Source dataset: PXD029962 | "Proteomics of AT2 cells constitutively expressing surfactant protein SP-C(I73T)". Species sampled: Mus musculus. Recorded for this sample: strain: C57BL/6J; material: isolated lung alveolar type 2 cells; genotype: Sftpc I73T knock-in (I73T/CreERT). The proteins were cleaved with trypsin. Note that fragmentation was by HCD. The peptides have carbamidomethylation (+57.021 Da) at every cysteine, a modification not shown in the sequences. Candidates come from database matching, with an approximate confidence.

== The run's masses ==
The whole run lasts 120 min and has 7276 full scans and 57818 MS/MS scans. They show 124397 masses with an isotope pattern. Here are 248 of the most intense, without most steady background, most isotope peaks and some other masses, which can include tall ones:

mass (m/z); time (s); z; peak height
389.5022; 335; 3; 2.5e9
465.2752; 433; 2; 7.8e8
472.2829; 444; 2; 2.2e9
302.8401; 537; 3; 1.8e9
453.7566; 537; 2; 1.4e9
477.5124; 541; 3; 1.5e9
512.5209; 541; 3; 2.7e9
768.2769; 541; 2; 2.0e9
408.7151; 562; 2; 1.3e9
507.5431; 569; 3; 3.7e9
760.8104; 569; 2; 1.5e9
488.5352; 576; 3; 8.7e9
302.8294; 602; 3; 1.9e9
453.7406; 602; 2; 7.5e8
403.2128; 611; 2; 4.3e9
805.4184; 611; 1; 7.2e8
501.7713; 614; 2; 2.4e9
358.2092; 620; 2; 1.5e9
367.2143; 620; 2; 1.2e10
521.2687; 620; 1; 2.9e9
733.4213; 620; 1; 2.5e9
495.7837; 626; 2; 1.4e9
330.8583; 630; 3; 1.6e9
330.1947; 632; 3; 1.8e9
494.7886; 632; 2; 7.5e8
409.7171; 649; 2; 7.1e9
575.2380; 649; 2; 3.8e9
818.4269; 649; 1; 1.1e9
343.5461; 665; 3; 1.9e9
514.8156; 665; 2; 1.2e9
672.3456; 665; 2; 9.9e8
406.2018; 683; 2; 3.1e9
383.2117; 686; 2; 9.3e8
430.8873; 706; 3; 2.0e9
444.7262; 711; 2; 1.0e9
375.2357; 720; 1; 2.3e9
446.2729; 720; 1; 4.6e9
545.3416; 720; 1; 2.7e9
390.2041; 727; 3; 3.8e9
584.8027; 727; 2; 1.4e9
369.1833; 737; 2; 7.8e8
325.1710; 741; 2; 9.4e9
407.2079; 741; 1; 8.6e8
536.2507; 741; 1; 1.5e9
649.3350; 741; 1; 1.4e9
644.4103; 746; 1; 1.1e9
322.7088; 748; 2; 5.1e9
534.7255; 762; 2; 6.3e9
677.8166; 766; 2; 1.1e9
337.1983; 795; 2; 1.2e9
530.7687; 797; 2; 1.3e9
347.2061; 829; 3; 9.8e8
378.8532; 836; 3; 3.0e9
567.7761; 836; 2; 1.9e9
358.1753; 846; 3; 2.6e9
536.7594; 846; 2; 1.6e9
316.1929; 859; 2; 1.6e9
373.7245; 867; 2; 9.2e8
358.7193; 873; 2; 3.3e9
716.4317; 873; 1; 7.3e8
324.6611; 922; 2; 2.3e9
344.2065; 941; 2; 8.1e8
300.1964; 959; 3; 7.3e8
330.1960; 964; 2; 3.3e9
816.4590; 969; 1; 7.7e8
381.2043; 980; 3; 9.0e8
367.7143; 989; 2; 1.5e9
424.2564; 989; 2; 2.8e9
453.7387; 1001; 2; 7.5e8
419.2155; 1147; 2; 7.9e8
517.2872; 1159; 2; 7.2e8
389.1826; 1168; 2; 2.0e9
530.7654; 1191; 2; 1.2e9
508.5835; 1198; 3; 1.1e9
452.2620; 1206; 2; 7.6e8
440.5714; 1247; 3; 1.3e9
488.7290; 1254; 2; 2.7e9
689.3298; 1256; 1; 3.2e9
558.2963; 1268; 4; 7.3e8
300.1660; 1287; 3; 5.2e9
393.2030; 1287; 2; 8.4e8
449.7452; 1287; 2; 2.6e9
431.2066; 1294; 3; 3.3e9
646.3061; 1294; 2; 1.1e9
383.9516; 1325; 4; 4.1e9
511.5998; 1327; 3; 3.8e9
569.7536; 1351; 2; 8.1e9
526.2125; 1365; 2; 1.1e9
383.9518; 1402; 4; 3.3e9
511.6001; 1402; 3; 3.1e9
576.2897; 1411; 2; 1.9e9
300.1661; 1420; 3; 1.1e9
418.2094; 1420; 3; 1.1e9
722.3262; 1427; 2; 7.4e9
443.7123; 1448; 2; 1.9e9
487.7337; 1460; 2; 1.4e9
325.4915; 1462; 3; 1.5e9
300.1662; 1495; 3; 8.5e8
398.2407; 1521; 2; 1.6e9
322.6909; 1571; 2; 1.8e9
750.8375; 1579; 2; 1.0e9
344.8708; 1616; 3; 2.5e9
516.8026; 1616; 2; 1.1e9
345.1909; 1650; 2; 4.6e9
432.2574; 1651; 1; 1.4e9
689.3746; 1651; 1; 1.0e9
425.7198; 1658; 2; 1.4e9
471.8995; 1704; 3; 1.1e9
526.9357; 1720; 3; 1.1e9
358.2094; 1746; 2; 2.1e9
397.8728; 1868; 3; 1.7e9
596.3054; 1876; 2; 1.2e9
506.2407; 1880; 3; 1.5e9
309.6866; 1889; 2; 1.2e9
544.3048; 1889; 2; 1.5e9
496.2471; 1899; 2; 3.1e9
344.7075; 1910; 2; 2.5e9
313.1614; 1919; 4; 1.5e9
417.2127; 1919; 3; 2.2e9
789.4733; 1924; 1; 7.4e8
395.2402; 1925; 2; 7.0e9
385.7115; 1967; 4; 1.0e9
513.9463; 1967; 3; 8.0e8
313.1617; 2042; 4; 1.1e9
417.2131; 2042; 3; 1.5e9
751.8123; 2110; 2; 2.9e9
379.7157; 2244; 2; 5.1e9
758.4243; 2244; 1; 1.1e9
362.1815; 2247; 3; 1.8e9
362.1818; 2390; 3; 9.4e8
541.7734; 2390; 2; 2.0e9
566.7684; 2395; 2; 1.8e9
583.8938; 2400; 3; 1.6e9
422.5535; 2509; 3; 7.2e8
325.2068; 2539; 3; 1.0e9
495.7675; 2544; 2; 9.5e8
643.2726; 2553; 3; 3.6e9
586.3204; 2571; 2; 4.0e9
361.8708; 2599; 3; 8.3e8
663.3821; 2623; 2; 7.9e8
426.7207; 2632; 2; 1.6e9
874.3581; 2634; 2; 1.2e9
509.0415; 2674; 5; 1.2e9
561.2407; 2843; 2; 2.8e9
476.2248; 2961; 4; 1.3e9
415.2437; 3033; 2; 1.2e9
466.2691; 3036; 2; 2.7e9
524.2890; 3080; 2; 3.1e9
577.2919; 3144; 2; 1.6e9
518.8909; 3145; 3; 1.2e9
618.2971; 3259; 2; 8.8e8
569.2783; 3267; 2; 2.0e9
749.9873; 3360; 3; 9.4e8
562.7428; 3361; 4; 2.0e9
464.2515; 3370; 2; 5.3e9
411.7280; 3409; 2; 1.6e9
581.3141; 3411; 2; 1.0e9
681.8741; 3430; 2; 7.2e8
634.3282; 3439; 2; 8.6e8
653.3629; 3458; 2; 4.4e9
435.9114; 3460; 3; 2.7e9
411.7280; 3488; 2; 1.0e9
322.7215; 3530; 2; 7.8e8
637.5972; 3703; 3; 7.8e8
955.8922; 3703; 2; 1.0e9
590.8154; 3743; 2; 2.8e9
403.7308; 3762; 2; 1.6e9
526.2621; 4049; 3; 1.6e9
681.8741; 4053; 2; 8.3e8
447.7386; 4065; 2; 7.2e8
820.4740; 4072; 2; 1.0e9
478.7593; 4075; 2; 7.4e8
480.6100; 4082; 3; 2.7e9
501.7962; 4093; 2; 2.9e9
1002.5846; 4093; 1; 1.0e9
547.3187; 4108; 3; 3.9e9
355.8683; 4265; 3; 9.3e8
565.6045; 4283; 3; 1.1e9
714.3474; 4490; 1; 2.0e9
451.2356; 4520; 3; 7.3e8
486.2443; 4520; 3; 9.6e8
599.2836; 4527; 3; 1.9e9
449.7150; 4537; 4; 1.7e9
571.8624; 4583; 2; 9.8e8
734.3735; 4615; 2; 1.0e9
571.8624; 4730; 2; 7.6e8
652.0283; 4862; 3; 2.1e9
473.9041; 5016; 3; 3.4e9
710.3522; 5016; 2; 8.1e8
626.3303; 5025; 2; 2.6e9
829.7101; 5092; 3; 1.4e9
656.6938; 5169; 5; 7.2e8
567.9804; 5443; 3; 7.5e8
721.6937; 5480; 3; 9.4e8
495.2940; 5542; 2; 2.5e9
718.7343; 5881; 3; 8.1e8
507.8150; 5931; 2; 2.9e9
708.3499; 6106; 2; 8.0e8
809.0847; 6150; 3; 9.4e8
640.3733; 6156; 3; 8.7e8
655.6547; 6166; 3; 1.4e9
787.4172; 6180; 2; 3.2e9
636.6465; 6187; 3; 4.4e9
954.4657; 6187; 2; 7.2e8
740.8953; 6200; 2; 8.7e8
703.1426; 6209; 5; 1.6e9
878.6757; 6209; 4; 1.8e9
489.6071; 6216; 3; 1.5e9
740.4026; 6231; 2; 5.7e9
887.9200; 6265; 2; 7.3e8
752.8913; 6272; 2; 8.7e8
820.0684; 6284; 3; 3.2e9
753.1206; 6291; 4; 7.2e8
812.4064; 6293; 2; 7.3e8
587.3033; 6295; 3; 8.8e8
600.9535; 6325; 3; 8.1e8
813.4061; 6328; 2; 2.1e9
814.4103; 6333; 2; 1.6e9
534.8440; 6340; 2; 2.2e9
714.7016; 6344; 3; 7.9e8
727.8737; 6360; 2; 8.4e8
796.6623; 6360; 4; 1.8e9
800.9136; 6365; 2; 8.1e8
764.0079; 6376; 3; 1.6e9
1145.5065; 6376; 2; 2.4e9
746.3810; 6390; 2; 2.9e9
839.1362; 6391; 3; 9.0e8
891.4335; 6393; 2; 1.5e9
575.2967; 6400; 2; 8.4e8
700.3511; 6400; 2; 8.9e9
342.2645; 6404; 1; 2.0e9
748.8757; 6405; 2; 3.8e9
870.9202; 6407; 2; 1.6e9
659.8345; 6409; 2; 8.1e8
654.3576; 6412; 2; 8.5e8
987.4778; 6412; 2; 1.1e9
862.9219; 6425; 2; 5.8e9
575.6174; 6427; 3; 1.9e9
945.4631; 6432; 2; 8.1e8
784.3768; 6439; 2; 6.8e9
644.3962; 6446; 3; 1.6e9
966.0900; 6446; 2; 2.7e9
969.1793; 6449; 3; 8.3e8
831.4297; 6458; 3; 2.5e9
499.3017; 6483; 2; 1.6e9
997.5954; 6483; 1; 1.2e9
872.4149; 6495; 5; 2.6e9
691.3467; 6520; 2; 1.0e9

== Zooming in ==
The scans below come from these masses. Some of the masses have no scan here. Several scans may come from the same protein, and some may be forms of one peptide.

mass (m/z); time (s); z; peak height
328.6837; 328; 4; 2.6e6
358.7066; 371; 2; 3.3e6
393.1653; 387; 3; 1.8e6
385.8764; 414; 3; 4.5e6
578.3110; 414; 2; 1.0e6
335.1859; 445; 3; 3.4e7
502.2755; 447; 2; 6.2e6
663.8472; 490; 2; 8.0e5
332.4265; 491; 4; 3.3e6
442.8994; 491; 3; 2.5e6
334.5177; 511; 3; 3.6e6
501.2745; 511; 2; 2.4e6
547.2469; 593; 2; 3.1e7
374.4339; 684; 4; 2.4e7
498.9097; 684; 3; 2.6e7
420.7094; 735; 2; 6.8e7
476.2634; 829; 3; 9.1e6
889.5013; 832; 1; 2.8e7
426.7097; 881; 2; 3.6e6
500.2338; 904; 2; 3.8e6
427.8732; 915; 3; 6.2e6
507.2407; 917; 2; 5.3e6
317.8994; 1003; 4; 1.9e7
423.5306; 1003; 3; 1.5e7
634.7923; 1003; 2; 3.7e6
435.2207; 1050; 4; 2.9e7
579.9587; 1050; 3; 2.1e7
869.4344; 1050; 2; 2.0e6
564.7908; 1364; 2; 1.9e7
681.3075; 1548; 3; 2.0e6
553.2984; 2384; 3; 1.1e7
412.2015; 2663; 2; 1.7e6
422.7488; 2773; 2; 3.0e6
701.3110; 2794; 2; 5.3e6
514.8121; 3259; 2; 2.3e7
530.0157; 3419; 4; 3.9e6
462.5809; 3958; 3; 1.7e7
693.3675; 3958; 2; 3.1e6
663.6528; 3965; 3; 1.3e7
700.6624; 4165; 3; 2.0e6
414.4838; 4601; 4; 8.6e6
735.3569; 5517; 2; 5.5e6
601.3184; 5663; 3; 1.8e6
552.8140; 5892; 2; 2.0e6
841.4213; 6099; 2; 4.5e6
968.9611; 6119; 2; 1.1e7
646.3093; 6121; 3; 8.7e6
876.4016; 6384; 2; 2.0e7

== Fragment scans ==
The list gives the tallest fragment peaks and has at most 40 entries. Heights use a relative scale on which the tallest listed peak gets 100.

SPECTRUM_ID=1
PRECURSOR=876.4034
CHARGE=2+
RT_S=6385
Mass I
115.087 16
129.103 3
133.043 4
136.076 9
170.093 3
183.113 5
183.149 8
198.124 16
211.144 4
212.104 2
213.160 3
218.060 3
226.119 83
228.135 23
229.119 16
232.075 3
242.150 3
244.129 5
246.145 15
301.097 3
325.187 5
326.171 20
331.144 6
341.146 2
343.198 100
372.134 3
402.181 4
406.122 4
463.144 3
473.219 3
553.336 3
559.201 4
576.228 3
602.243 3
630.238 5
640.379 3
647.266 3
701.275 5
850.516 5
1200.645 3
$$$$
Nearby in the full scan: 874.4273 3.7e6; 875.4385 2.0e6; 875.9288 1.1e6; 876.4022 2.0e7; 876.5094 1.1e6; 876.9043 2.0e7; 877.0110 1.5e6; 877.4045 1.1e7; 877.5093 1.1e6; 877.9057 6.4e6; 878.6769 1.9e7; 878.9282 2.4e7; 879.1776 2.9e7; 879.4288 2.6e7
Peak identities:
- 246.145: y2 +QV
- 343.198: y3 +P
- 553.336: y5 +PI
- 406.122: b3 +NMC
- 463.144: b4 +G
- 576.228: b5 +L
- 647.266: b6 +A
- 228.135: y2-H2O
- 229.119: y2-NH3
- 325.187: y3-H2O
- 326.171: y3-NH3
- 559.201: b5-NH3
- 630.238: b6-NH3
- 701.275: b7-NH3
- 183.149: int(PI-CO)
- 198.124: int(PQ-CO)
- 211.144: int(PI)
- 218.060: int(CG)
- 226.119: int(PQ)
- 232.075: int(AC)
- 242.150: int(GLA)
- 331.144: int(CGL)
- 402.181: int(CGLA)
- 133.043: immonium C(cam)
- 136.076: immonium Y
Best match: NMCGLAACASYPIPQV [0.90]

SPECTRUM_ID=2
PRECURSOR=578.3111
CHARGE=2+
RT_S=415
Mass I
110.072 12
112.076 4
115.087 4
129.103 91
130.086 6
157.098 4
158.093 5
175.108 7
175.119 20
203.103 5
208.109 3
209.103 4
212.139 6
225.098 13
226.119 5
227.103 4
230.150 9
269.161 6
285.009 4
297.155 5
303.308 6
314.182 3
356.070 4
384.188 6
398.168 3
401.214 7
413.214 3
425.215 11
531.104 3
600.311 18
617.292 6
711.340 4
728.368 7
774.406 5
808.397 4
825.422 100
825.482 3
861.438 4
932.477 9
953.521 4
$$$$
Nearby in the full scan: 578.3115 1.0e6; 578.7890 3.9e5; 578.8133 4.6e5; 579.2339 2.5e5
Peak identities:
- 175.119: y1 +R
- 401.214: y3 +PE
- 600.311: y5 +AQ
- 728.368: y6 +Q
- 825.422: y7 +P
- 413.214: y7++
- 953.521: y8 +K
- 203.103: b2 +TT
- 158.093: y1-NH3
- 384.188: y3-NH3
- 711.340: y6-NH3
- 808.397: y7-NH3
- 175.108: a2
- 212.139: int(TK-H2O)
- 226.119: int(PQ)
- 227.103: int(PE)
- 230.150: int(TK)
- 297.155: int(PQA)
- 425.215: int(PQAQ)
Best match: TTKPQAQPER [0.99]

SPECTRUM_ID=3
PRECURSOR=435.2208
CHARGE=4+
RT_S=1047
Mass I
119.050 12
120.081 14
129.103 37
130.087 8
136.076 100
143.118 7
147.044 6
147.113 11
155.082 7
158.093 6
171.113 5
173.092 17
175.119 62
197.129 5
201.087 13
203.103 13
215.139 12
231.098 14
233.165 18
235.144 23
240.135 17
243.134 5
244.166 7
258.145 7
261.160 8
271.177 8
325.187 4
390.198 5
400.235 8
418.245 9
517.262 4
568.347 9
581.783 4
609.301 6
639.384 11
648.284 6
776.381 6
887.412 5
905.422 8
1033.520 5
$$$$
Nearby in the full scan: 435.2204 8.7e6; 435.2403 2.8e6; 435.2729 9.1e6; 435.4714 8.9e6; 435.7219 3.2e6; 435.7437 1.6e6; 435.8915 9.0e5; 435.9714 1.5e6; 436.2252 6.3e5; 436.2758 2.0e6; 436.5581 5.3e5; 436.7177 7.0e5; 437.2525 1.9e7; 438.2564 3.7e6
Peak identities:
- 147.113: y1 +K
- 390.198: y3 +NE
- 648.284: y5 +EE
- 776.381: y6 +K
- 905.422: y7 +E
- 1033.520: y8 +K
- 517.262: y8++
- 581.783: y9++ +E
- 129.103: y1-H2O
- 130.087: y1-NH3
- 258.145: y2-H2O
- 887.412: y7-H2O
- 235.144: a2
- 136.076: immonium Y
Best match: YVAEIEKEKEENEK [0.99]

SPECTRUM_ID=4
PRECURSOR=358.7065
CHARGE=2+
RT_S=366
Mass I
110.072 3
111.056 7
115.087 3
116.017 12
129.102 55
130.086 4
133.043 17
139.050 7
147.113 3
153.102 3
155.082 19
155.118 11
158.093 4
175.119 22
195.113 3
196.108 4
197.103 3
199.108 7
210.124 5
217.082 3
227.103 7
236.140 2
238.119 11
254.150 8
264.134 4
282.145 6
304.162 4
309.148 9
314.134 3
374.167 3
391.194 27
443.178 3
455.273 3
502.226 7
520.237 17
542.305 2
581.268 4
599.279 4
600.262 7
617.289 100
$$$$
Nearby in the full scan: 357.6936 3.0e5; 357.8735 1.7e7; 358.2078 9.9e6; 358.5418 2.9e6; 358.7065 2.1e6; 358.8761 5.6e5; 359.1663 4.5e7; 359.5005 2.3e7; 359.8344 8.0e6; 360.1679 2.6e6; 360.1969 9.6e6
Peak identities: no assignments
Best match: none found

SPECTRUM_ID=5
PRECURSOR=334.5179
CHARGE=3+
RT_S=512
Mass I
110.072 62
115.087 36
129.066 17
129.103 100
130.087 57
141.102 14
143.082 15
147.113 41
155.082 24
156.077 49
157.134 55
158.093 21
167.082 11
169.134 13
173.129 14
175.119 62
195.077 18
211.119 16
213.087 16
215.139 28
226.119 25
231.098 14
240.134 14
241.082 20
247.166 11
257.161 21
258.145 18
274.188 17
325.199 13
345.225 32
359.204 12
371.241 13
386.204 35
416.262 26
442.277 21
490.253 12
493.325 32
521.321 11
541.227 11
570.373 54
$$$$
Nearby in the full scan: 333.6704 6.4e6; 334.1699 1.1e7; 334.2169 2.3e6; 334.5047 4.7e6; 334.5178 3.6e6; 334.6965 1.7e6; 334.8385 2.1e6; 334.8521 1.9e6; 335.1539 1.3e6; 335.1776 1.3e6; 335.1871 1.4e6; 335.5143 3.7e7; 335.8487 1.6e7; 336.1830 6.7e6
Peak identities:
- 175.119: y1 +R
- 274.188: y2 +V
- 345.225: y3 +A
- 416.262: y4 +A
- 257.161: b2 +KQ
- 386.204: b3 +E
- 158.093: y1-NH3
- 240.134: b2-NH3
Best match: KQEAEAAVR [0.99]

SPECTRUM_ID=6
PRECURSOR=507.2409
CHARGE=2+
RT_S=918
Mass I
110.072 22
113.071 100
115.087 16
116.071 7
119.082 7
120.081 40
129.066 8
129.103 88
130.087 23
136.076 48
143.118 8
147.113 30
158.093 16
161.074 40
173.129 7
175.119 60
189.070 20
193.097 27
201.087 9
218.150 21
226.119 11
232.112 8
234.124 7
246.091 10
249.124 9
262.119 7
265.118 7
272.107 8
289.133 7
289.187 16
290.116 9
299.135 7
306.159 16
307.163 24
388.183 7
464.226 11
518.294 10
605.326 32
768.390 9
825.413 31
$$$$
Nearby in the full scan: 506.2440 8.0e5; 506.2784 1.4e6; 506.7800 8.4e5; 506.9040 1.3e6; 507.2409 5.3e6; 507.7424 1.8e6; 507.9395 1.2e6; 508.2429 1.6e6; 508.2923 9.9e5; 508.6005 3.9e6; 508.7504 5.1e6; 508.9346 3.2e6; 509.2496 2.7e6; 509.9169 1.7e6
Peak identities:
- 147.113: y1 +K
- 218.150: y2 +A
- 289.187: y3 +A
- 518.294: y5 +TQ
- 605.326: y6 +S
- 768.390: y7 +Y
- 825.413: y8 +G
- 189.070: b2 +GM
- 246.091: b3 +G
- 129.103: y1-H2O
- 130.087: y1-NH3
- 161.074: a2
- 388.183: int(STQA)
- 136.076: immonium Y
Best match: GMGYSTQAAK [0.99]

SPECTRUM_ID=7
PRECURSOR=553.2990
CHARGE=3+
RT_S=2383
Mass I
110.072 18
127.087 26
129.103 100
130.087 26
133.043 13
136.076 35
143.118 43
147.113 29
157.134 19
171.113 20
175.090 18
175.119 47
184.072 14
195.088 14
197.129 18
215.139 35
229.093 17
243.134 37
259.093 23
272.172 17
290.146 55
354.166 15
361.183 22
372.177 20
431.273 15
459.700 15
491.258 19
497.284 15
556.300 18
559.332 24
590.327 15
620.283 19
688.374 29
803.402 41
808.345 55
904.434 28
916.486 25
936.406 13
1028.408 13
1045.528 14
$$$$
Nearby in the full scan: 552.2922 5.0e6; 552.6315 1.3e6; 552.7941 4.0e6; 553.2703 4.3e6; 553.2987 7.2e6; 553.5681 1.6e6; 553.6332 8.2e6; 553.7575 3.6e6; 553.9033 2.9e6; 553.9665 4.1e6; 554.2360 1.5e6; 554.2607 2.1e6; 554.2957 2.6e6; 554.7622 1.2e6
Peak identities:
- 147.113: y1 +K
- 431.273: y3 +QR
- 559.332: y4 +Q
- 688.374: y5 +E
- 803.402: y6 +D
- 916.486: y7 +L
- 1045.528: y8 +E
- 129.103: y1-H2O
- 130.087: y1-NH3
Best match: KLEELELDEQQRK [0.99]

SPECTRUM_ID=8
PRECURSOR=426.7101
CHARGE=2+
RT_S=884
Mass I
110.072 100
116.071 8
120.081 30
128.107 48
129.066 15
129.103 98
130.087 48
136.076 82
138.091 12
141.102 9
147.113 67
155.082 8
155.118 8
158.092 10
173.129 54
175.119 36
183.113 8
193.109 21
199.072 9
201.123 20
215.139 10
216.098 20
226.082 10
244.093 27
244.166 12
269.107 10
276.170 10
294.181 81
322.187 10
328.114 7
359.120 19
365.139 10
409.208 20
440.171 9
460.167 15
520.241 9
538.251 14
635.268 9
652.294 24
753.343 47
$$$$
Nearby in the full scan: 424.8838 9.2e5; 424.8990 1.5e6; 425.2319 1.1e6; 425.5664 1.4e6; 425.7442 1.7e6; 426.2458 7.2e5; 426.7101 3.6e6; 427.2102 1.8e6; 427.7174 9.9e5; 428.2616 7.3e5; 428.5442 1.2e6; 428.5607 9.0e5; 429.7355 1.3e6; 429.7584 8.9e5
Peak identities:
- 147.113: y1 +K
- 294.181: y2 +F
- 409.208: y3 +D
- 538.251: y4 +E
- 652.294: y5 +N
- 753.343: y6 +T
- 201.123: b2 +VT
- 129.103: y1-H2O
- 130.087: y1-NH3
- 276.170: y2-H2O
- 520.241: y4-H2O
- 635.268: y5-NH3
- 183.113: b2-H2O
- 173.129: a2
- 216.098: int(TN)
- 226.082: int(NE-H2O)
- 244.093: int(NE)
- 359.120: int(NED)
- 460.167: int(TNED)
- 120.081: immonium F
Best match: VTNEDFK [0.99]

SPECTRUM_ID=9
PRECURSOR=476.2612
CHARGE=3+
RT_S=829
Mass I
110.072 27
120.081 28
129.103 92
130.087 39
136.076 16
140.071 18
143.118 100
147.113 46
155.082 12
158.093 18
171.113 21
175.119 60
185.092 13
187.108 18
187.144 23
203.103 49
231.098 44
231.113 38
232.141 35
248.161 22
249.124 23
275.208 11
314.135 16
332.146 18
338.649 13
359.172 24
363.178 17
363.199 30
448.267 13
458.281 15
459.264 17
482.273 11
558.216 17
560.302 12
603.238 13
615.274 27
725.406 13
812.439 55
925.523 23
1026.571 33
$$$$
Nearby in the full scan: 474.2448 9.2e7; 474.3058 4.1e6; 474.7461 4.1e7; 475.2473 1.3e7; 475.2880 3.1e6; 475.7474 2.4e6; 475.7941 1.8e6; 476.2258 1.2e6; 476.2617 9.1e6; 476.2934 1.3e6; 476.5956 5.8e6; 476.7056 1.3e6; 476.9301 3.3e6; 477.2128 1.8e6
Peak identities:
- 147.113: y1 +K
- 248.161: y2 +T
- 482.273: y4 +PH
- 725.406: y6 +SR
- 812.439: y7 +S
- 925.523: y8 +L
- 1026.571: y9 +T
- 171.113: b2 +AV
- 129.103: y1-H2O
- 130.087: y1-NH3
- 143.118: a2
- 314.135: int(TET-H2O)
- 332.146: int(TET)
- 110.072: immonium H
Best match: AVTETLSSRPHTK [0.99]

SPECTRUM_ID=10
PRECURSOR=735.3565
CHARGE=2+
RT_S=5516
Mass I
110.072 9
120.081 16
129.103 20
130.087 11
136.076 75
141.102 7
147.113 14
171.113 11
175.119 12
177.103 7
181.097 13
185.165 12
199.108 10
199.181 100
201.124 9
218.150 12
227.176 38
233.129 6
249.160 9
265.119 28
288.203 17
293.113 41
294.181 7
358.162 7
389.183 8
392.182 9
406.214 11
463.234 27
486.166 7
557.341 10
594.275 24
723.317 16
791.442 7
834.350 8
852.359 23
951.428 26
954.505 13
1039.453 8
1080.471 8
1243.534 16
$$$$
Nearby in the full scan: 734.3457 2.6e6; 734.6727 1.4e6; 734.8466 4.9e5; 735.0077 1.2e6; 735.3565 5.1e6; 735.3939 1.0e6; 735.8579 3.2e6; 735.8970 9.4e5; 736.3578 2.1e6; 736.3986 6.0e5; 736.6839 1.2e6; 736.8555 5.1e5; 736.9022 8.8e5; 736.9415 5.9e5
Peak identities:
- 147.113: y1 +K
- 218.150: y2 +A
- 406.214: y4 +GM
- 463.234: y5 +G
- 594.275: y6 +M
- 723.317: y7 +E
- 852.359: y8 +E
- 951.428: y9 +V
- 1080.471: y10 +E
- 1243.534: y11 +Y
- 227.176: b2 +LI
- 129.103: y1-H2O
- 130.087: y1-NH3
- 201.124: y2-NH3
- 389.183: y4-NH3
- 834.350: y8-H2O
- 199.181: a2
- 265.119: int(YE-CO)
- 293.113: int(YE)
- 358.162: int(EVE)
- 392.182: int(YEV)
- 136.076: immonium Y
Best match: LIYEVEEMGGMAK [0.99]

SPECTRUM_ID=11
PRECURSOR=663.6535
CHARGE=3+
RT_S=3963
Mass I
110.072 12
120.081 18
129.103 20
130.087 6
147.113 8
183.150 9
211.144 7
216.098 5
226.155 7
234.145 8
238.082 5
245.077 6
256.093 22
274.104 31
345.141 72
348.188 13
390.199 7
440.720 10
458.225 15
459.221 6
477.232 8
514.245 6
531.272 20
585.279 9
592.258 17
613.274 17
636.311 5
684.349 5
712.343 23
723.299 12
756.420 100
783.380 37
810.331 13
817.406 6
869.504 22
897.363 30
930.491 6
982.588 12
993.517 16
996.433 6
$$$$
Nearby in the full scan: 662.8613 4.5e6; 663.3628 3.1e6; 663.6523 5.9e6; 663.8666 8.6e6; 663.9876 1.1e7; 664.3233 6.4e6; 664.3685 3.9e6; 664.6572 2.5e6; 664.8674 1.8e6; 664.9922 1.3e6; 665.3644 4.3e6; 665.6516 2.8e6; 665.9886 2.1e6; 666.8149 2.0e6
Peak identities:
- 147.113: y1 +K
- 234.145: y2 +S
- 348.188: y3 +N
- 477.232: y4 +E
- 592.258: y5 +D
- 723.299: y6 +M
- 810.331: y7 +S
- 897.363: y8 +S
- 996.433: y9 +V
- 613.274: b5
- 712.343: b6 +V
- 783.380: b7 +A
- 440.720: b8++ +P
- 993.517: b9 +L
- 129.103: y1-H2O
- 130.087: y1-NH3
- 459.221: y4-H2O
- 585.279: a5
- 684.349: a6
- 110.072: immonium H
- 120.081: immonium F
Best match: FAQEHVAPLVSSMDENSK [0.99]

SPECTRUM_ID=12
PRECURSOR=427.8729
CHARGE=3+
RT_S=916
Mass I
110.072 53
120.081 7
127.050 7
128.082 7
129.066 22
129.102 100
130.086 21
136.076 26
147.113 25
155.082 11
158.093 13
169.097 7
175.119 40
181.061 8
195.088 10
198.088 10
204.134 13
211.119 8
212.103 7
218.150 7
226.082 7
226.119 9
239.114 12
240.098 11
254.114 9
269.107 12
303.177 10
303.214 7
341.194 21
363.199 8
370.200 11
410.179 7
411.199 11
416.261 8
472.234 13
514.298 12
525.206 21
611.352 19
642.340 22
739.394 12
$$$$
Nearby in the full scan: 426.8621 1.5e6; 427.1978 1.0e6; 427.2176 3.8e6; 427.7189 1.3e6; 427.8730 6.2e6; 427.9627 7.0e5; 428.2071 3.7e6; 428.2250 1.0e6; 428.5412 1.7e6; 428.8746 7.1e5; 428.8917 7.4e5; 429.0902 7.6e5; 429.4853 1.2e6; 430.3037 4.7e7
Peak identities:
- 147.113: y1 +K
- 204.134: y2 +G
- 341.194: y3 +H
- 472.234: y4 +M
- 642.340: y6 +GL
- 739.394: y7 +P
- 370.200: y7++
- 129.102: y1-H2O
- 130.086: y1-NH3
- 239.114: b2-H2O
- 240.098: b2-NH3
- 410.179: b5-H2O
- 525.206: b6-H2O
- 110.072: immonium H
Best match: QQGGGDPGLMHGK [0.99]

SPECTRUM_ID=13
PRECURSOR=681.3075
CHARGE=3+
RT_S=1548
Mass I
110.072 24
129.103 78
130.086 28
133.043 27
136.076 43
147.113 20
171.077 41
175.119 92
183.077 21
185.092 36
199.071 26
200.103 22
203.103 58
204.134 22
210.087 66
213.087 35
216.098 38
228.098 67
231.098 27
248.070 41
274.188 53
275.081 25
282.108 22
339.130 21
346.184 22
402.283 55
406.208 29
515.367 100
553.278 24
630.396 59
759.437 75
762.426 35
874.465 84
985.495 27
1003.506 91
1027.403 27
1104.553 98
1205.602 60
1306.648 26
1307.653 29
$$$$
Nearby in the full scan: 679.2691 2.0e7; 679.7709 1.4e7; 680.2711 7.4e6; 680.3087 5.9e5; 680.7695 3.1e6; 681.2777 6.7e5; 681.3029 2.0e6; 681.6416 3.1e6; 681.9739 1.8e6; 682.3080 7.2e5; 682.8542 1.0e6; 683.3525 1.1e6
Peak identities:
- 175.119: y1 +R
- 274.188: y2 +V
- 402.283: y3 +K
- 515.367: y4 +L
- 630.396: y5 +D
- 759.437: y6 +E
- 874.465: y7 +D
- 1003.506: y8 +E
- 1104.553: y9 +T
- 1205.602: y10 +T
- 1306.648: y11 +T
- 985.495: y8-H2O
- 228.098: b3-H2O
- 185.092: int(TT-H2O)
- 203.103: int(TT)
- 213.087: int(TE-H2O)
- 216.098: int(NT)
- 231.098: int(TE)
- 248.070: int(SC)
- 275.081: int(CN)
- 133.043: immonium C(cam)
- 1307.653: y11 M+1
Best match: GSTESCNTTTEDEDLKVR [0.99]

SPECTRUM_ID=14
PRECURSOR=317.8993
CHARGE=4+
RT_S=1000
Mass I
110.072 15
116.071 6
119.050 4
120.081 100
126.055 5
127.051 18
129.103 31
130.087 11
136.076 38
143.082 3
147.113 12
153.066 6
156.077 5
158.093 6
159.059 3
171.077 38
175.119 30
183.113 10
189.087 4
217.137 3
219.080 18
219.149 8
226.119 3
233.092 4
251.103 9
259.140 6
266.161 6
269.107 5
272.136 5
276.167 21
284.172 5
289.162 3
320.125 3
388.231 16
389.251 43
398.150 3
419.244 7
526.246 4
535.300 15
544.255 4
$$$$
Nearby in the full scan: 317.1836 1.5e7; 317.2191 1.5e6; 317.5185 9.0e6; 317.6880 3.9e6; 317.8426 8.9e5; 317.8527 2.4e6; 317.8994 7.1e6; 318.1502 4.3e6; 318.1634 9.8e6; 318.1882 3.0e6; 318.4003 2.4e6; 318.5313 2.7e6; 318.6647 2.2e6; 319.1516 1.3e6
Peak identities:
- 147.113: y1 +K
- 284.172: y2 +H
- 544.255: y4 +EM
- 320.125: b3 +FGD
- 129.103: y1-H2O
- 130.087: y1-NH3
- 266.161: y2-H2O
- 526.246: y4-H2O
- 398.150: int(EMH)
- 110.072: immonium H
- 120.081: immonium F
- 136.076: immonium Y
Best match: FGDYNKEMHK [0.90]

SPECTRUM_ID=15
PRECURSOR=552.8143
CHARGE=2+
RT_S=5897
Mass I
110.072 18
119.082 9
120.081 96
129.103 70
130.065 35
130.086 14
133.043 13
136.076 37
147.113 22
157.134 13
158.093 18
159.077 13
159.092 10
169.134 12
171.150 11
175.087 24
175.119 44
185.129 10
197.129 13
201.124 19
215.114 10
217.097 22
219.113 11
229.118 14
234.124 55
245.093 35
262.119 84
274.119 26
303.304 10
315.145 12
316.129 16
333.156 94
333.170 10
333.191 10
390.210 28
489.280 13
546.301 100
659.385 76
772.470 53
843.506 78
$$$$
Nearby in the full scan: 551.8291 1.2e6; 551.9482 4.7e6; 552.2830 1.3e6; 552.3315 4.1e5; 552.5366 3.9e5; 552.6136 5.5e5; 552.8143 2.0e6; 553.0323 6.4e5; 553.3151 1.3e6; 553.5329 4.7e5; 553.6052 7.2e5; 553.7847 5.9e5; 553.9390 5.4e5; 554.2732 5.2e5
Peak identities:
- 175.119: y1 +R
- 333.191: y3 +TG
- 390.210: y4 +G
- 489.280: y5 +V
- 546.301: y6 +G
- 659.385: y7 +L
- 772.470: y8 +L
- 843.506: y9 +A
- 262.119: b2 +NF
- 333.156: b3 +A
- 158.093: y1-NH3
- 215.114: y2-NH3
- 245.093: b2-NH3
- 315.145: b3-H2O
- 316.129: b3-NH3
- 234.124: a2
- 157.134: int(AL-CO)
- 159.077: int(GT)
- 185.129: int(AL)
- 219.113: int(FA)
- 120.081: immonium F
Best match: NFALLGVGTGR [0.99]

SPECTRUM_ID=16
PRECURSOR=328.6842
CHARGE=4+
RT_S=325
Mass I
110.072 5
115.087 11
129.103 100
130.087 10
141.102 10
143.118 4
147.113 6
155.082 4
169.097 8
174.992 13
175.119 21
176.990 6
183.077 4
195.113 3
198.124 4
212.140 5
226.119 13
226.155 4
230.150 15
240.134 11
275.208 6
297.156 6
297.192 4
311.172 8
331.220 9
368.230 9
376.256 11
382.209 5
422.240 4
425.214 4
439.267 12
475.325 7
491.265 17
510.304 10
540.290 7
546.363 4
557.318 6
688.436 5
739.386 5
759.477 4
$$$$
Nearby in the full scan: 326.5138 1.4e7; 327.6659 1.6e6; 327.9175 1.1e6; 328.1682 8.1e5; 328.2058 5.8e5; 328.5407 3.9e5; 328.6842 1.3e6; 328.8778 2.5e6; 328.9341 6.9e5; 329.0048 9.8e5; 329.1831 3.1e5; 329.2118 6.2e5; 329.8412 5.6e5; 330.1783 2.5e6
Against scan 2, this peptide measures about 156.10 Da heavier. Shared peaks include scan 2's y1. Moved by the same mass, divided by the ion's charge: scan 2's y3 to 557.318 (y4 here), y7++ to 491.265 (y8++ here).
Peak identities:
- 175.119: y1 +R
- 331.220: y2 +R
- 557.318: y4 +PE
- 491.265: y8++
- 540.290: y4-NH3
- 739.386: y6-NH3
Best match: TTKPQAQPERR [0.90]
Probably co-isolated: KPAAAAVTKK (3+, m/z 328.88): y1 147.113, b2 226.155, y2 275.208, b3 297.192, b4 368.230, y3 376.256, b5 439.267, y4 475.325, b6 510.304, y5 546.363, y7 688.436, y8 759.477

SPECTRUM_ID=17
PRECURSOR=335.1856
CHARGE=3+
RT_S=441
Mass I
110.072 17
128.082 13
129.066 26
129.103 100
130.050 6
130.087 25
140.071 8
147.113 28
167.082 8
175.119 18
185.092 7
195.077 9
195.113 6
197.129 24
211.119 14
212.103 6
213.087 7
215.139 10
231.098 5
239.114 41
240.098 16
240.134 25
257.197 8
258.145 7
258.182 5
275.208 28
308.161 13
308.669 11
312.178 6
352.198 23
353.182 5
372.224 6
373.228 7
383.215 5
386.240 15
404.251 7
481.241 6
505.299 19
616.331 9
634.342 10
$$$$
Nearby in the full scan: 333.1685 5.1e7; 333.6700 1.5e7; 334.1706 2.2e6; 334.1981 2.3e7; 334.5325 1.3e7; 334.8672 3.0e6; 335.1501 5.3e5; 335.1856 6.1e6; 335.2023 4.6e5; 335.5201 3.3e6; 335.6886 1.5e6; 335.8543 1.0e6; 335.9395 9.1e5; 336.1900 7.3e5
Peak identities:
- 147.113: y1 +K
- 275.208: y2 +K
- 404.251: y3 +E
- 505.299: y4 +T
- 634.342: y5 +E
- 129.103: y1-H2O
- 130.087: y1-NH3
- 257.197: y2-H2O
- 258.182: y2-NH3
- 386.240: y3-H2O
- 616.331: y5-H2O
- 308.669: y5-H2O++
- 239.114: b2-H2O
- 240.098: b2-NH3
- 352.198: b3-H2O
- 353.182: b3-NH3
- 481.241: b4-H2O
- 213.087: int(ET-H2O)
- 231.098: int(ET)
- 240.134: int(EK-H2O)
- 258.145: int(EK)
Best match: QQLETEKK [0.99]

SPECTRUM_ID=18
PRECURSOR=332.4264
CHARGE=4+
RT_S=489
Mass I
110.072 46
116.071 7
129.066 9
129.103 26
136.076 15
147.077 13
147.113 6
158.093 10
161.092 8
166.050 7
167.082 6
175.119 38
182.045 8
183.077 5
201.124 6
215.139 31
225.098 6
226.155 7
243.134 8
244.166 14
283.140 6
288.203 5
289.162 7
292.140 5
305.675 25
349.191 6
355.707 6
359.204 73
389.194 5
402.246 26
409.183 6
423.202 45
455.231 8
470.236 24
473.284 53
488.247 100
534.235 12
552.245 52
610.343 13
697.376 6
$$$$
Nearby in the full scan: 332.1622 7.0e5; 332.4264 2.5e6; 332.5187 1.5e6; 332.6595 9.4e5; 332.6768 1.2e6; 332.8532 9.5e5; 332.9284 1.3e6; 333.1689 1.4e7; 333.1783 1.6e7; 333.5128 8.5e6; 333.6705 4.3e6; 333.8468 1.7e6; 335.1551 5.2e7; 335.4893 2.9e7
Peak identities:
- 147.113: y1 +K
- 244.166: y2 +P
- 201.124: y5+++ +TQK
- 129.103: y1-H2O
- 226.155: y2-H2O
- 147.077: a2
- 110.072: immonium H
- 136.076: immonium Y
Best match: SSPPGHYTQKPK [0.90]
Probably co-isolated: AQTSHANLR (3+, m/z 333.18): y1 175.119, y2 288.203, y3 402.246, y4 473.284, y5 610.343, y6 697.376

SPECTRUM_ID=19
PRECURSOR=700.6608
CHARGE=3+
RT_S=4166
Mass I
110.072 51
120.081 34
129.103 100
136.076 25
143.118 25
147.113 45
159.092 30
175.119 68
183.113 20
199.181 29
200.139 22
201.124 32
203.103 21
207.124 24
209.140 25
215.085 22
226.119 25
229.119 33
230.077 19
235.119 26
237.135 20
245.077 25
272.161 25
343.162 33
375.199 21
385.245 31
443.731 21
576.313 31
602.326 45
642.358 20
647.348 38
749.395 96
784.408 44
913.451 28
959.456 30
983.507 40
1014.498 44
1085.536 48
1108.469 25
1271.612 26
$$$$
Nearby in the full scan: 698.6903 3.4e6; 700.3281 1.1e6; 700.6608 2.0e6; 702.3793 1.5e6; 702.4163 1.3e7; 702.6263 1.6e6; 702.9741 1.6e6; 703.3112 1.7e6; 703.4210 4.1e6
Peak identities:
- 175.119: y1 +R
- 576.313: y5
- 647.348: y6 +A
- 784.408: y7 +H
- 913.451: y8 +E
- 1014.498: y9 +T
- 1085.536: y10 +A
- 1271.612: y11 +W
- 229.119: b2 +LD
- 343.162: b3 +N
- 201.124: a2
- 110.072: immonium H
- 159.092: immonium W
Best match: LDNLDEEWATEHASQVSR [0.99]

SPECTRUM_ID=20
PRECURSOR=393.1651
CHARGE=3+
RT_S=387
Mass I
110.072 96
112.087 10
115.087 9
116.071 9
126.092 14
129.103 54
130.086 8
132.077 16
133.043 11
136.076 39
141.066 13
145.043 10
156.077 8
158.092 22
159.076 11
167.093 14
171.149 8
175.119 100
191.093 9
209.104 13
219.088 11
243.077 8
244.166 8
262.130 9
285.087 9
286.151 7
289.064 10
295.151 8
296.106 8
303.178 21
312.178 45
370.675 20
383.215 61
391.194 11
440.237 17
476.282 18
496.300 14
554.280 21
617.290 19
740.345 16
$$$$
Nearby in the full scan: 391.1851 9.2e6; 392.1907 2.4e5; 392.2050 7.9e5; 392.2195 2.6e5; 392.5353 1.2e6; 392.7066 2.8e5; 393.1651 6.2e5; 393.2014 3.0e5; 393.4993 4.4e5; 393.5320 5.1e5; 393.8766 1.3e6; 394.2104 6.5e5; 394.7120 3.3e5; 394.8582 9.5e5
Peak identities:
- 175.119: y1 +R
- 303.178: y2 +Q
- 440.237: y3 +H
- 554.280: y4 +N
- 740.345: y6 +GE
- 370.675: y6++
- 158.092: y1-NH3
- 286.151: y2-NH3
- 110.072: immonium H
- 112.087: immonium R-NH3
- 133.043: immonium C(cam)
- 136.076: immonium Y
Best match: NCYGENHQR [0.99]

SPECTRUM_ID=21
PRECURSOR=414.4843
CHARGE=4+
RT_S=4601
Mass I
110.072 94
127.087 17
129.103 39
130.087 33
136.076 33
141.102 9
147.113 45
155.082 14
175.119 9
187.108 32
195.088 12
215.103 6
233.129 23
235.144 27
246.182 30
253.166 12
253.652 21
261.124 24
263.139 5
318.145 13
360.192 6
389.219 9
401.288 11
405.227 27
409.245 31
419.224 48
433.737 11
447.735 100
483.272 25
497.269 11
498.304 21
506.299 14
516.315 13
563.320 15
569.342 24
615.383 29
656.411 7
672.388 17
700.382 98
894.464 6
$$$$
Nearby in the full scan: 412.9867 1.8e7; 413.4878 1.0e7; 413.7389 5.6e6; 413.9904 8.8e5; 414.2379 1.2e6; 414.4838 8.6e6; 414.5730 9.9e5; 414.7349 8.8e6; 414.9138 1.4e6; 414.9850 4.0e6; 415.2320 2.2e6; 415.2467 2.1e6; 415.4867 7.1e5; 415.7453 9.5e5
Peak identities:
- 147.113: y1 +K
- 246.182: y2 +V
- 409.245: y3 +Y
- 506.299: y4 +P
- 253.652: y4++
- 563.320: y5 +G
- 498.304: b4
- 569.342: b5 +A
- 700.382: b6 +M
- 419.224: b7++ +H
- 894.464: b8 +G
- 447.735: b8++
- 497.269: b9++ +V
- 129.103: y1-H2O
- 130.087: y1-NH3
- 253.166: b2-NH3
- 127.087: b2-NH3++
- 672.388: a6
- 155.082: int(GP)
- 195.088: int(HG)
- 233.129: int(PY-CO)
- 235.144: int(YV-CO)
- 261.124: int(PY)
- 263.139: int(YV)
- 318.145: int(GPY)
- 360.192: int(PYV)
- 110.072: immonium H
- 136.076: immonium Y
Best match: IRIDAMHGVVGPYVK [0.99]

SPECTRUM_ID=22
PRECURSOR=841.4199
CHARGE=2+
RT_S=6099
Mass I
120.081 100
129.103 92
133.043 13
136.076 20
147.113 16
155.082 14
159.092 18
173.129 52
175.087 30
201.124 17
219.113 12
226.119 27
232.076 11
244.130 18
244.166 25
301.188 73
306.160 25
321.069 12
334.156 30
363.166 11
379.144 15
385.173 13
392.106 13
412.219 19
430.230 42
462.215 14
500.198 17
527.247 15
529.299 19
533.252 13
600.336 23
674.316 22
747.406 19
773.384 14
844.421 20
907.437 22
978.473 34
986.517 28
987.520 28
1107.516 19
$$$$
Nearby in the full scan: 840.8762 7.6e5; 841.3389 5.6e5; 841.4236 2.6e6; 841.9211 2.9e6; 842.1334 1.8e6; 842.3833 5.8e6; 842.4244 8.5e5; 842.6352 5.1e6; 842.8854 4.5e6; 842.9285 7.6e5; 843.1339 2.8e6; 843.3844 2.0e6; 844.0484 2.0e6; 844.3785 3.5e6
Peak identities:
- 147.113: y1 +K
- 986.517: y9
- 334.156: b2 +FW
- 462.215: b3 +Q
- 533.252: b4 +A
- 129.103: y1-H2O
- 306.160: a2
- 363.166: int(QAY)
- 385.173: int(PSAE)
- 500.198: int(PSAED)
- 120.081: immonium F
- 136.076: immonium Y
- 159.092: immonium W
- 987.520: y9 M+1
Best match: FWQAYPSAEDVLQK [0.90]

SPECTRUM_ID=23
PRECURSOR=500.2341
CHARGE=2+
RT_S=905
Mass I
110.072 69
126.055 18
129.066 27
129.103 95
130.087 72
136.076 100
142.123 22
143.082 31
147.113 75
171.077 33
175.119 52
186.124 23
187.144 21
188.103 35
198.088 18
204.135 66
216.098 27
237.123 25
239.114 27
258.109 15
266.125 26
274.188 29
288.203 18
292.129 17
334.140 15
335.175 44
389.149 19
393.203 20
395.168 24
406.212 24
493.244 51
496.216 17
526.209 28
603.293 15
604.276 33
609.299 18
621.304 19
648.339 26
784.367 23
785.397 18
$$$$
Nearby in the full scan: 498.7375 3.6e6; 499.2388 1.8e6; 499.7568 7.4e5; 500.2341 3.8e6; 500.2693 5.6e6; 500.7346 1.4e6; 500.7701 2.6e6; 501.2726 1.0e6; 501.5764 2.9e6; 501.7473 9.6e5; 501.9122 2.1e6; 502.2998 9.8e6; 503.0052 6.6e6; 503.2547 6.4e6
Peak identities:
- 147.113: y1 +K
- 204.135: y2 +G
- 335.175: y3 +M
- 406.212: y4 +A
- 493.244: y5 +S
- 621.304: y6 +Q
- 784.367: y7 +Y
- 216.098: b2 +NT
- 129.103: y1-H2O
- 130.087: y1-NH3
- 186.124: y2-H2O
- 603.293: y6-H2O
- 604.276: y6-NH3
- 198.088: b2-H2O
- 188.103: a2
- 292.129: int(YQ)
- 136.076: immonium Y
Best match: NTYQSAMGK [0.99]

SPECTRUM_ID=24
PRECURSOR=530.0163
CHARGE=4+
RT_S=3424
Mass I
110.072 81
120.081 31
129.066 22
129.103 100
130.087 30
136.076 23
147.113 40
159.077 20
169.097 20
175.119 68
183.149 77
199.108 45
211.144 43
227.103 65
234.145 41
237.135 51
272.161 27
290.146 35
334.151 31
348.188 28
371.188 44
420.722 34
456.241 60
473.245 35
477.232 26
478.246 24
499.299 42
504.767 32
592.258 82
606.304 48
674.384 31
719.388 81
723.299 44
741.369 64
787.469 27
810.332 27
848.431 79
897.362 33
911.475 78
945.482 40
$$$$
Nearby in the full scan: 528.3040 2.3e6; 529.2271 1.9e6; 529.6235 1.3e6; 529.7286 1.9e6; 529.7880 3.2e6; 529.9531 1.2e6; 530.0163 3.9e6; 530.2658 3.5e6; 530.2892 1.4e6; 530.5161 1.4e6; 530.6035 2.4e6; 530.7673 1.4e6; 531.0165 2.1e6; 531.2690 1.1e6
Relative to scan 11, the neutral mass is about 128.10 Da heavier. The peaks in common include that scan's y1, y2, y3, y4, y5, y6, y7 and y8. Shifted by that mass, divided by the ion's charge: that scan's b5 to 741.369 (b6 here), b7 to 911.475 (b8 here), b8++ to 504.767 (b9++ here).
Peak identities:
- 147.113: y1 +K
- 234.145: y2 +S
- 348.188: y3 +N
- 477.232: y4 +E
- 592.258: y5 +D
- 723.299: y6 +M
- 810.332: y7 +S
- 897.362: y8 +S
- 741.369: b6
- 371.188: b6++
- 420.722: b7++ +V
- 911.475: b8 +A
- 456.241: b8++
- 504.767: b9++ +P
- 129.103: y1-H2O
- 130.087: y1-NH3
- 169.097: int(AP)
- 237.135: int(HV)
- 110.072: immonium H
- 120.081: immonium F
Best match: KFAQEHVAPLVSSMDENSK [0.99]
Probably co-isolated: IPEIQATMR (2+, m/z 529.79): y1 175.119, b2 211.144, y4 478.246, y5 606.304, y6 719.388, y7 848.431, y8 945.482

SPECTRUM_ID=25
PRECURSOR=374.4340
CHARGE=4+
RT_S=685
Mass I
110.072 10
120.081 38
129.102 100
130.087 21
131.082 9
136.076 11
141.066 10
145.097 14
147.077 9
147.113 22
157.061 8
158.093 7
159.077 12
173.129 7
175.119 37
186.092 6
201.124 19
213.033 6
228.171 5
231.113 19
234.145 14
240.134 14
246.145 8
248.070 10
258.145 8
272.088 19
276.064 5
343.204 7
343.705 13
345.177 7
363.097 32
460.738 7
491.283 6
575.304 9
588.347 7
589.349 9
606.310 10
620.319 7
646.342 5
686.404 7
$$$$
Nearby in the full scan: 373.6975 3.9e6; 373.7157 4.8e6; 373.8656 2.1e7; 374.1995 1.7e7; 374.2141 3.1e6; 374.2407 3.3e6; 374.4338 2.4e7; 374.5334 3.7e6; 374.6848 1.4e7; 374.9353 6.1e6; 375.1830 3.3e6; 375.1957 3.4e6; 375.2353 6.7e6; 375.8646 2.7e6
Peak identities:
- 147.113: y1 +K
- 234.145: y2 +S
- 491.283: y4 +KE
- 246.145: y4++
- 606.310: y5 +D
- 460.738: y8++ +GEK
- 248.070: b2 +SC
- 363.097: b3 +D
- 129.102: y1-H2O
- 130.087: y1-NH3
- 345.177: y3-H2O
Best match: SCDLVGEKDKESK [0.99]

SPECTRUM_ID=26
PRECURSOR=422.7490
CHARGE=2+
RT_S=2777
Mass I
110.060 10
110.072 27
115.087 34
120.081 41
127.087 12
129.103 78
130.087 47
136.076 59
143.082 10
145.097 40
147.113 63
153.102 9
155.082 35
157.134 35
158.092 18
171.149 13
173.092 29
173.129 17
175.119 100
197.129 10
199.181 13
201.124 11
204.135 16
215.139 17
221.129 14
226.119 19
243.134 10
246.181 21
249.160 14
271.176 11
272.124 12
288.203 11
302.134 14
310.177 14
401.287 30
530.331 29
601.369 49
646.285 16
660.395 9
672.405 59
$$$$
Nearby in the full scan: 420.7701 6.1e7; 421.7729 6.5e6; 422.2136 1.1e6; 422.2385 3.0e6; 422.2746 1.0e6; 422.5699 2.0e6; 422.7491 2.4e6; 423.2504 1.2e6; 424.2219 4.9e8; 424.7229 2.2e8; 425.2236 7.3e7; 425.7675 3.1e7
Peak identities:
- 175.119: y1 +R
- 288.203: y2 +L
- 401.287: y3 +L
- 530.331: y4 +E
- 601.369: y5 +A
- 672.405: y6 +A
- 173.092: b2 +AT
- 158.092: y1-NH3
- 271.176: y2-NH3
- 155.082: b2-H2O
- 226.119: b3-H2O
- 145.097: a2
- 272.124: int(AAE)
Best match: ATAAELLR [0.99]

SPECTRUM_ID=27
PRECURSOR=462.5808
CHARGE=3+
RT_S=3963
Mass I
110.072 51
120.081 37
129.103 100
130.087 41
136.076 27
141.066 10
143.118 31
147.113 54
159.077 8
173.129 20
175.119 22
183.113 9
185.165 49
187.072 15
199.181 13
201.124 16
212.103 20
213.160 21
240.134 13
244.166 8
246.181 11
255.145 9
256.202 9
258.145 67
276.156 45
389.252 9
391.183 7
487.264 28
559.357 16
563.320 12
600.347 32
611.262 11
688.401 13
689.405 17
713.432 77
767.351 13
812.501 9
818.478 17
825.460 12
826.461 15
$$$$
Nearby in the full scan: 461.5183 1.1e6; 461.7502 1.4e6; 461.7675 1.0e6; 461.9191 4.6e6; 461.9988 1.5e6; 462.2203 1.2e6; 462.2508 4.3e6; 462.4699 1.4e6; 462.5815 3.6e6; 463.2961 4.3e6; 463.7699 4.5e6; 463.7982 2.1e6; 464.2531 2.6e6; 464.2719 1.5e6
Compared with scan 21, this peptide measures about 269.19 Da lighter. Recurring here: scan 21's y1, y2 and y5.
Peak identities:
- 147.113: y1 +K
- 246.181: y2 +V
- 563.320: y5 +GPY
- 818.478: y8 +GVV
- 129.103: y1-H2O
- 130.087: y1-NH3
- 201.124: a2
- 110.072: immonium H
- 136.076: immonium Y
Best match: IDAMHGVVGPYVK [0.90]
Probably co-isolated: LVLINTPR (2+, m/z 463.30): y1 175.119, b2 213.160, y4 487.264, y5 600.347, y6 713.432, y7 812.501

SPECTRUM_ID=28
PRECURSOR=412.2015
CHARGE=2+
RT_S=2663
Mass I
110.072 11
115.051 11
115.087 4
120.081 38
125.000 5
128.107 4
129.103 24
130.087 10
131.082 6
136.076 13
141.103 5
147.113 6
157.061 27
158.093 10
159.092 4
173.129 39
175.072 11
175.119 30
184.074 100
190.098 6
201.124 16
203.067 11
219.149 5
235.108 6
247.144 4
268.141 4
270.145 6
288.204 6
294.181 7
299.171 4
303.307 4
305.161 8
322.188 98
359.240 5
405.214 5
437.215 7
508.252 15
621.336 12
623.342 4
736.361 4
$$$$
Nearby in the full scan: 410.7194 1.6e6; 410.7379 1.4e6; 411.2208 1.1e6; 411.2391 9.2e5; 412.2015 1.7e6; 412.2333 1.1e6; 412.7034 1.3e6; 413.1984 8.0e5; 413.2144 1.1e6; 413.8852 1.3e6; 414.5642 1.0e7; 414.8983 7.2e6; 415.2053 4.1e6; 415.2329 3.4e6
Peak identities:
- 175.119: y1 +R
- 322.188: y2 +F
- 437.215: y3 +D
- 508.252: y4 +A
- 621.336: y5 +L
- 736.361: y6 +D
- 203.067: b2 +SD
- 158.093: y1-NH3
- 305.161: y2-NH3
- 175.072: a2
- 120.081: immonium F
Best match: SDLADFR [0.85]; else SDIADFR [0.10]

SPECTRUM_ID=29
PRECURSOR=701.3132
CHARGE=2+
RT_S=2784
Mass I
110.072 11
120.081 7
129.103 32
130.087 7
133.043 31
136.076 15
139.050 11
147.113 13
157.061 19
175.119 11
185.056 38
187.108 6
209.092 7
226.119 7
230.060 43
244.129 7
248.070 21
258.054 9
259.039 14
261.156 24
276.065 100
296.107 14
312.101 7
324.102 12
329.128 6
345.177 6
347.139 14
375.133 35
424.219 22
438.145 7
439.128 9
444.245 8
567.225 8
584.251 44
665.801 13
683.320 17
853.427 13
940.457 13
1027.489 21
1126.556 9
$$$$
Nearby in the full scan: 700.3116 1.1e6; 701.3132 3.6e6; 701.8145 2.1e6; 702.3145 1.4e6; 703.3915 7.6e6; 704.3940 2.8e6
Peak identities:
- 147.113: y1 +K
- 261.156: y2 +N
- 424.219: y3 +Y
- 584.251: y4 +C
- 683.320: y5 +V
- 853.427: y7 +GL
- 940.457: y8 +S
- 1027.489: y9 +S
- 1126.556: y10 +V
- 276.065: b2 +CD
- 375.133: b3 +V
- 129.103: y1-H2O
- 130.087: y1-NH3
- 244.129: y2-NH3
- 567.225: y4-NH3
- 258.054: b2-H2O
- 133.043: a1
- 248.070: a2
- 347.139: a3
- 187.108: int(VS)
- 296.107: int(CY-CO)
- 324.102: int(CY)
- 345.177: int(SSGL)
- 438.145: int(CYN)
- 136.076: immonium Y
Best match: CDVSSGLVCYNK [0.99]

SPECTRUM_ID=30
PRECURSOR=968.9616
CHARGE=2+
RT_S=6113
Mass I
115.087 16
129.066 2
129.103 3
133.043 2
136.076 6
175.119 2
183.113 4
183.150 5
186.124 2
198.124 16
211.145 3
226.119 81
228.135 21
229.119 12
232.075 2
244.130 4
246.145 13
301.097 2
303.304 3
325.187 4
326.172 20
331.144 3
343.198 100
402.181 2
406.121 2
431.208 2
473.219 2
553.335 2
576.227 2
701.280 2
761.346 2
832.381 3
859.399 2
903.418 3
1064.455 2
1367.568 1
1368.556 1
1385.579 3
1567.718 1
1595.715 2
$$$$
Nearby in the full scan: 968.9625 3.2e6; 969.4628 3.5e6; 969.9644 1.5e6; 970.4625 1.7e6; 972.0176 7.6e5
Relative to scan 1, this peptide measures about 185.12 Da heavier. The peaks in common include scan 1's y2, y3 and y5. Shifted by that mass: scan 1's b5 to 761.346 (b7 here), b6 to 832.381 (b8 here).
Peak identities:
- 246.145: y2 +QV
- 343.198: y3 +P
- 553.335: y5 +PI
- 186.124: b2 +GK
- 431.208: b4 +NM
- 761.346: b7 +CGL
- 832.381: b8 +A
- 903.418: b9 +A
- 228.135: y2-H2O
- 229.119: y2-NH3
- 325.187: y3-H2O
- 326.172: y3-NH3
- 1367.568: b13-NH3
- 183.150: int(PI-CO)
- 198.124: int(PQ-CO)
- 211.145: int(PI)
- 226.119: int(PQ)
- 232.075: int(AC)
- 331.144: int(CGL)
- 402.181: int(CGLA)
- 406.121: int(NMC)
- 133.043: immonium C(cam)
- 136.076: immonium Y
Best match: GKNMCGLAACASYPIPQV [0.90]

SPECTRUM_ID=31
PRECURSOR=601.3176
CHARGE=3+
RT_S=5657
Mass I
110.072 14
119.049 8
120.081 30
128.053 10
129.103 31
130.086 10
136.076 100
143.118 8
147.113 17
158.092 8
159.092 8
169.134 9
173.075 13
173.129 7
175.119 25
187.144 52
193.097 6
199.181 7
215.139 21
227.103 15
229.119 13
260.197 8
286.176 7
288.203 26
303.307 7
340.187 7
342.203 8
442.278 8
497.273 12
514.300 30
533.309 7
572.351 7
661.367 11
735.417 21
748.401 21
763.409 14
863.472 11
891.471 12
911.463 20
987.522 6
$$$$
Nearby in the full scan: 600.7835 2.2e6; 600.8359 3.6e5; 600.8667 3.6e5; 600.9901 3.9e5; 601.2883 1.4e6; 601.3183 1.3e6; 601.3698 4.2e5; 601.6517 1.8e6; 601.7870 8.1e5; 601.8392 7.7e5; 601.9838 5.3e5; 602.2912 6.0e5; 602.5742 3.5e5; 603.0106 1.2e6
Peak identities:
- 175.119: y1 +R
- 288.203: y2 +L
- 514.300: y4 +PE
- 661.367: y5 +F
- 748.401: y6 +S
- 911.463: y7 +Y
- 442.278: b4
- 763.409: b7 +TGY
- 891.471: b8 +Q
- 158.092: y1-NH3
- 497.273: y4-NH3
- 735.417: a7
- 863.472: a8
- 187.144: int(TL-CO)
- 215.139: int(TL)
- 227.103: int(PE)
- 286.176: int(TLA)
- 340.187: int(PEL)
- 120.081: immonium F
- 136.076: immonium Y
Best match: RTLATGYQYSFPELR [0.99]

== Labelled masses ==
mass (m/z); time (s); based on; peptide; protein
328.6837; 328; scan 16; TTKPQAQPERR; Fech
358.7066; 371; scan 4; unassigned; -
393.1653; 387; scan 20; NCYGENHQR; Nub1
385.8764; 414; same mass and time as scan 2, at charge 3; TTKPQAQPER; Fech
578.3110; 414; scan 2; TTKPQAQPER; Fech
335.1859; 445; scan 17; QQLETEKK; Ezr
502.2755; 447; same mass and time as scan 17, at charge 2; QQLETEKK; Ezr
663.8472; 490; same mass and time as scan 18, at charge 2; SSPPGHYTQKPK; Ociad1
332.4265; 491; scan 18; SSPPGHYTQKPK; Ociad1
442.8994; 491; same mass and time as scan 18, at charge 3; SSPPGHYTQKPK; Ociad1
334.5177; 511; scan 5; KQEAEAAVR; Dnajc11
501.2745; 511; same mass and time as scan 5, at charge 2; KQEAEAAVR; Dnajc11
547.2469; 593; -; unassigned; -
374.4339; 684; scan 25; SCDLVGEKDKESK; M6pr
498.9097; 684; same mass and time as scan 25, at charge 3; SCDLVGEKDKESK; M6pr
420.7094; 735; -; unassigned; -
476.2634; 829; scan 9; AVTETLSSRPHTK; Muc5b
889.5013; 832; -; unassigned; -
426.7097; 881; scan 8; VTNEDFK; Psmc1
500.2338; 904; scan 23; NTYQSAMGK; Polr2b
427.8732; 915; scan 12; QQGGGDPGLMHGK; Rdh14
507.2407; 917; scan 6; GMGYSTQAAK; Nub1
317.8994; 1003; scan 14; FGDYNKEMHK; Ezr
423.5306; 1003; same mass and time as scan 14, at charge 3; FGDYNKEMHK; Ezr
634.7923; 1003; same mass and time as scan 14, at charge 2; FGDYNKEMHK; Ezr
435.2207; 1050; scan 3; YVAEIEKEKEENEK; Psma7
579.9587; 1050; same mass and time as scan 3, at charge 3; YVAEIEKEKEENEK; Psma7
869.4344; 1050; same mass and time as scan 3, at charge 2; YVAEIEKEKEENEK; Psma7
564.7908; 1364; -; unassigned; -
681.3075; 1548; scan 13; GSTESCNTTTEDEDLKVR; Camk2g
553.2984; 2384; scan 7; KLEELELDEQQRK; Map2k1
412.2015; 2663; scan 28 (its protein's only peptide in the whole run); SDLADFR; Rab43 (or a close relative) (rests on one peptide)
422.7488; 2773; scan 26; ATAAELLR; Rdh14
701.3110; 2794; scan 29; CDVSSGLVCYNK; Muc5b
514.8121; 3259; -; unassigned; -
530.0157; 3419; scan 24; KFAQEHVAPLVSSMDENSK; Acadsb
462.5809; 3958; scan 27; IDAMHGVVGPYVK; Pgm1
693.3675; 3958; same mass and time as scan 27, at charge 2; IDAMHGVVGPYVK; Pgm1
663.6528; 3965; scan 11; FAQEHVAPLVSSMDENSK; Acadsb
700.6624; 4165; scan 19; LDNLDEEWATEHASQVSR; Odr4
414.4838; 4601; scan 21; IRIDAMHGVVGPYVK; Pgm1
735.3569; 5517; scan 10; LIYEVEEMGGMAK; Mmut
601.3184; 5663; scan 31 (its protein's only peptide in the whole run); RTLATGYQYSFPELR; Sdr39u1 (rests on one peptide)
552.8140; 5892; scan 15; NFALLGVGTGR; Uba6
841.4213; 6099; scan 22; FWQAYPSAEDVLQK; Uba6
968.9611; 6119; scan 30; GKNMCGLAACASYPIPQV; Ctsh
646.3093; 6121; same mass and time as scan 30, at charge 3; GKNMCGLAACASYPIPQV; Ctsh
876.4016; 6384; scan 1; NMCGLAACASYPIPQV; Ctsh

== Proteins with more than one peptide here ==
- Scans 1 and 30: 2 peptides of Pro-cathepsin H (Ctsh, P49935). These scans cover residues 316-333 of its 333 residues.
- Scans 2 and 16: 2 peptides of Ferrochelatase, mitochondrial (Fech, P22315). These scans cover residues 54-64 of its 422 residues.
- Scans 6 and 20: 2 peptides of NEDD8 ultimate buster 1 (Nub1, P54729). These scans cover residues 315-323 and 440-449 of its 614 residues.
- Scans 9 and 29: 2 peptides of Mucin-2 (Muc5b, E9Q5I3). These scans cover residues 1634-1645 and 1827-1839 of its 4800 residues.
- Scans 11 and 24: 2 peptides of Short/branched chain specific acyl-CoA dehydrogenase, mitochondrial (Acadsb, Q9DBL1). These scans cover residues 70-88 of its 432 residues.
- Scans 12 and 26: 2 peptides of Retinol dehydrogenase 14 (Rdh14, Q9ERI6). These scans cover residues 33-45 and 59-66 of its 334 residues.
- Scans 14 and 17: 2 peptides of Ezrin (Ezr, P26040). These scans cover residues 134-143 and 321-328 of its 586 residues.
- Scans 15 and 22: 2 peptides of Ubiquitin-like modifier-activating enzyme 6 (Uba6, Q8C7R4). These scans cover residues 478-488 and 659-672 of its 1053 residues.
- Scans 21 and 27: 2 peptides of Phosphoglucomutase-1 (Pgm1, Q9D0F9). These scans cover residues 220-234 of its 562 residues.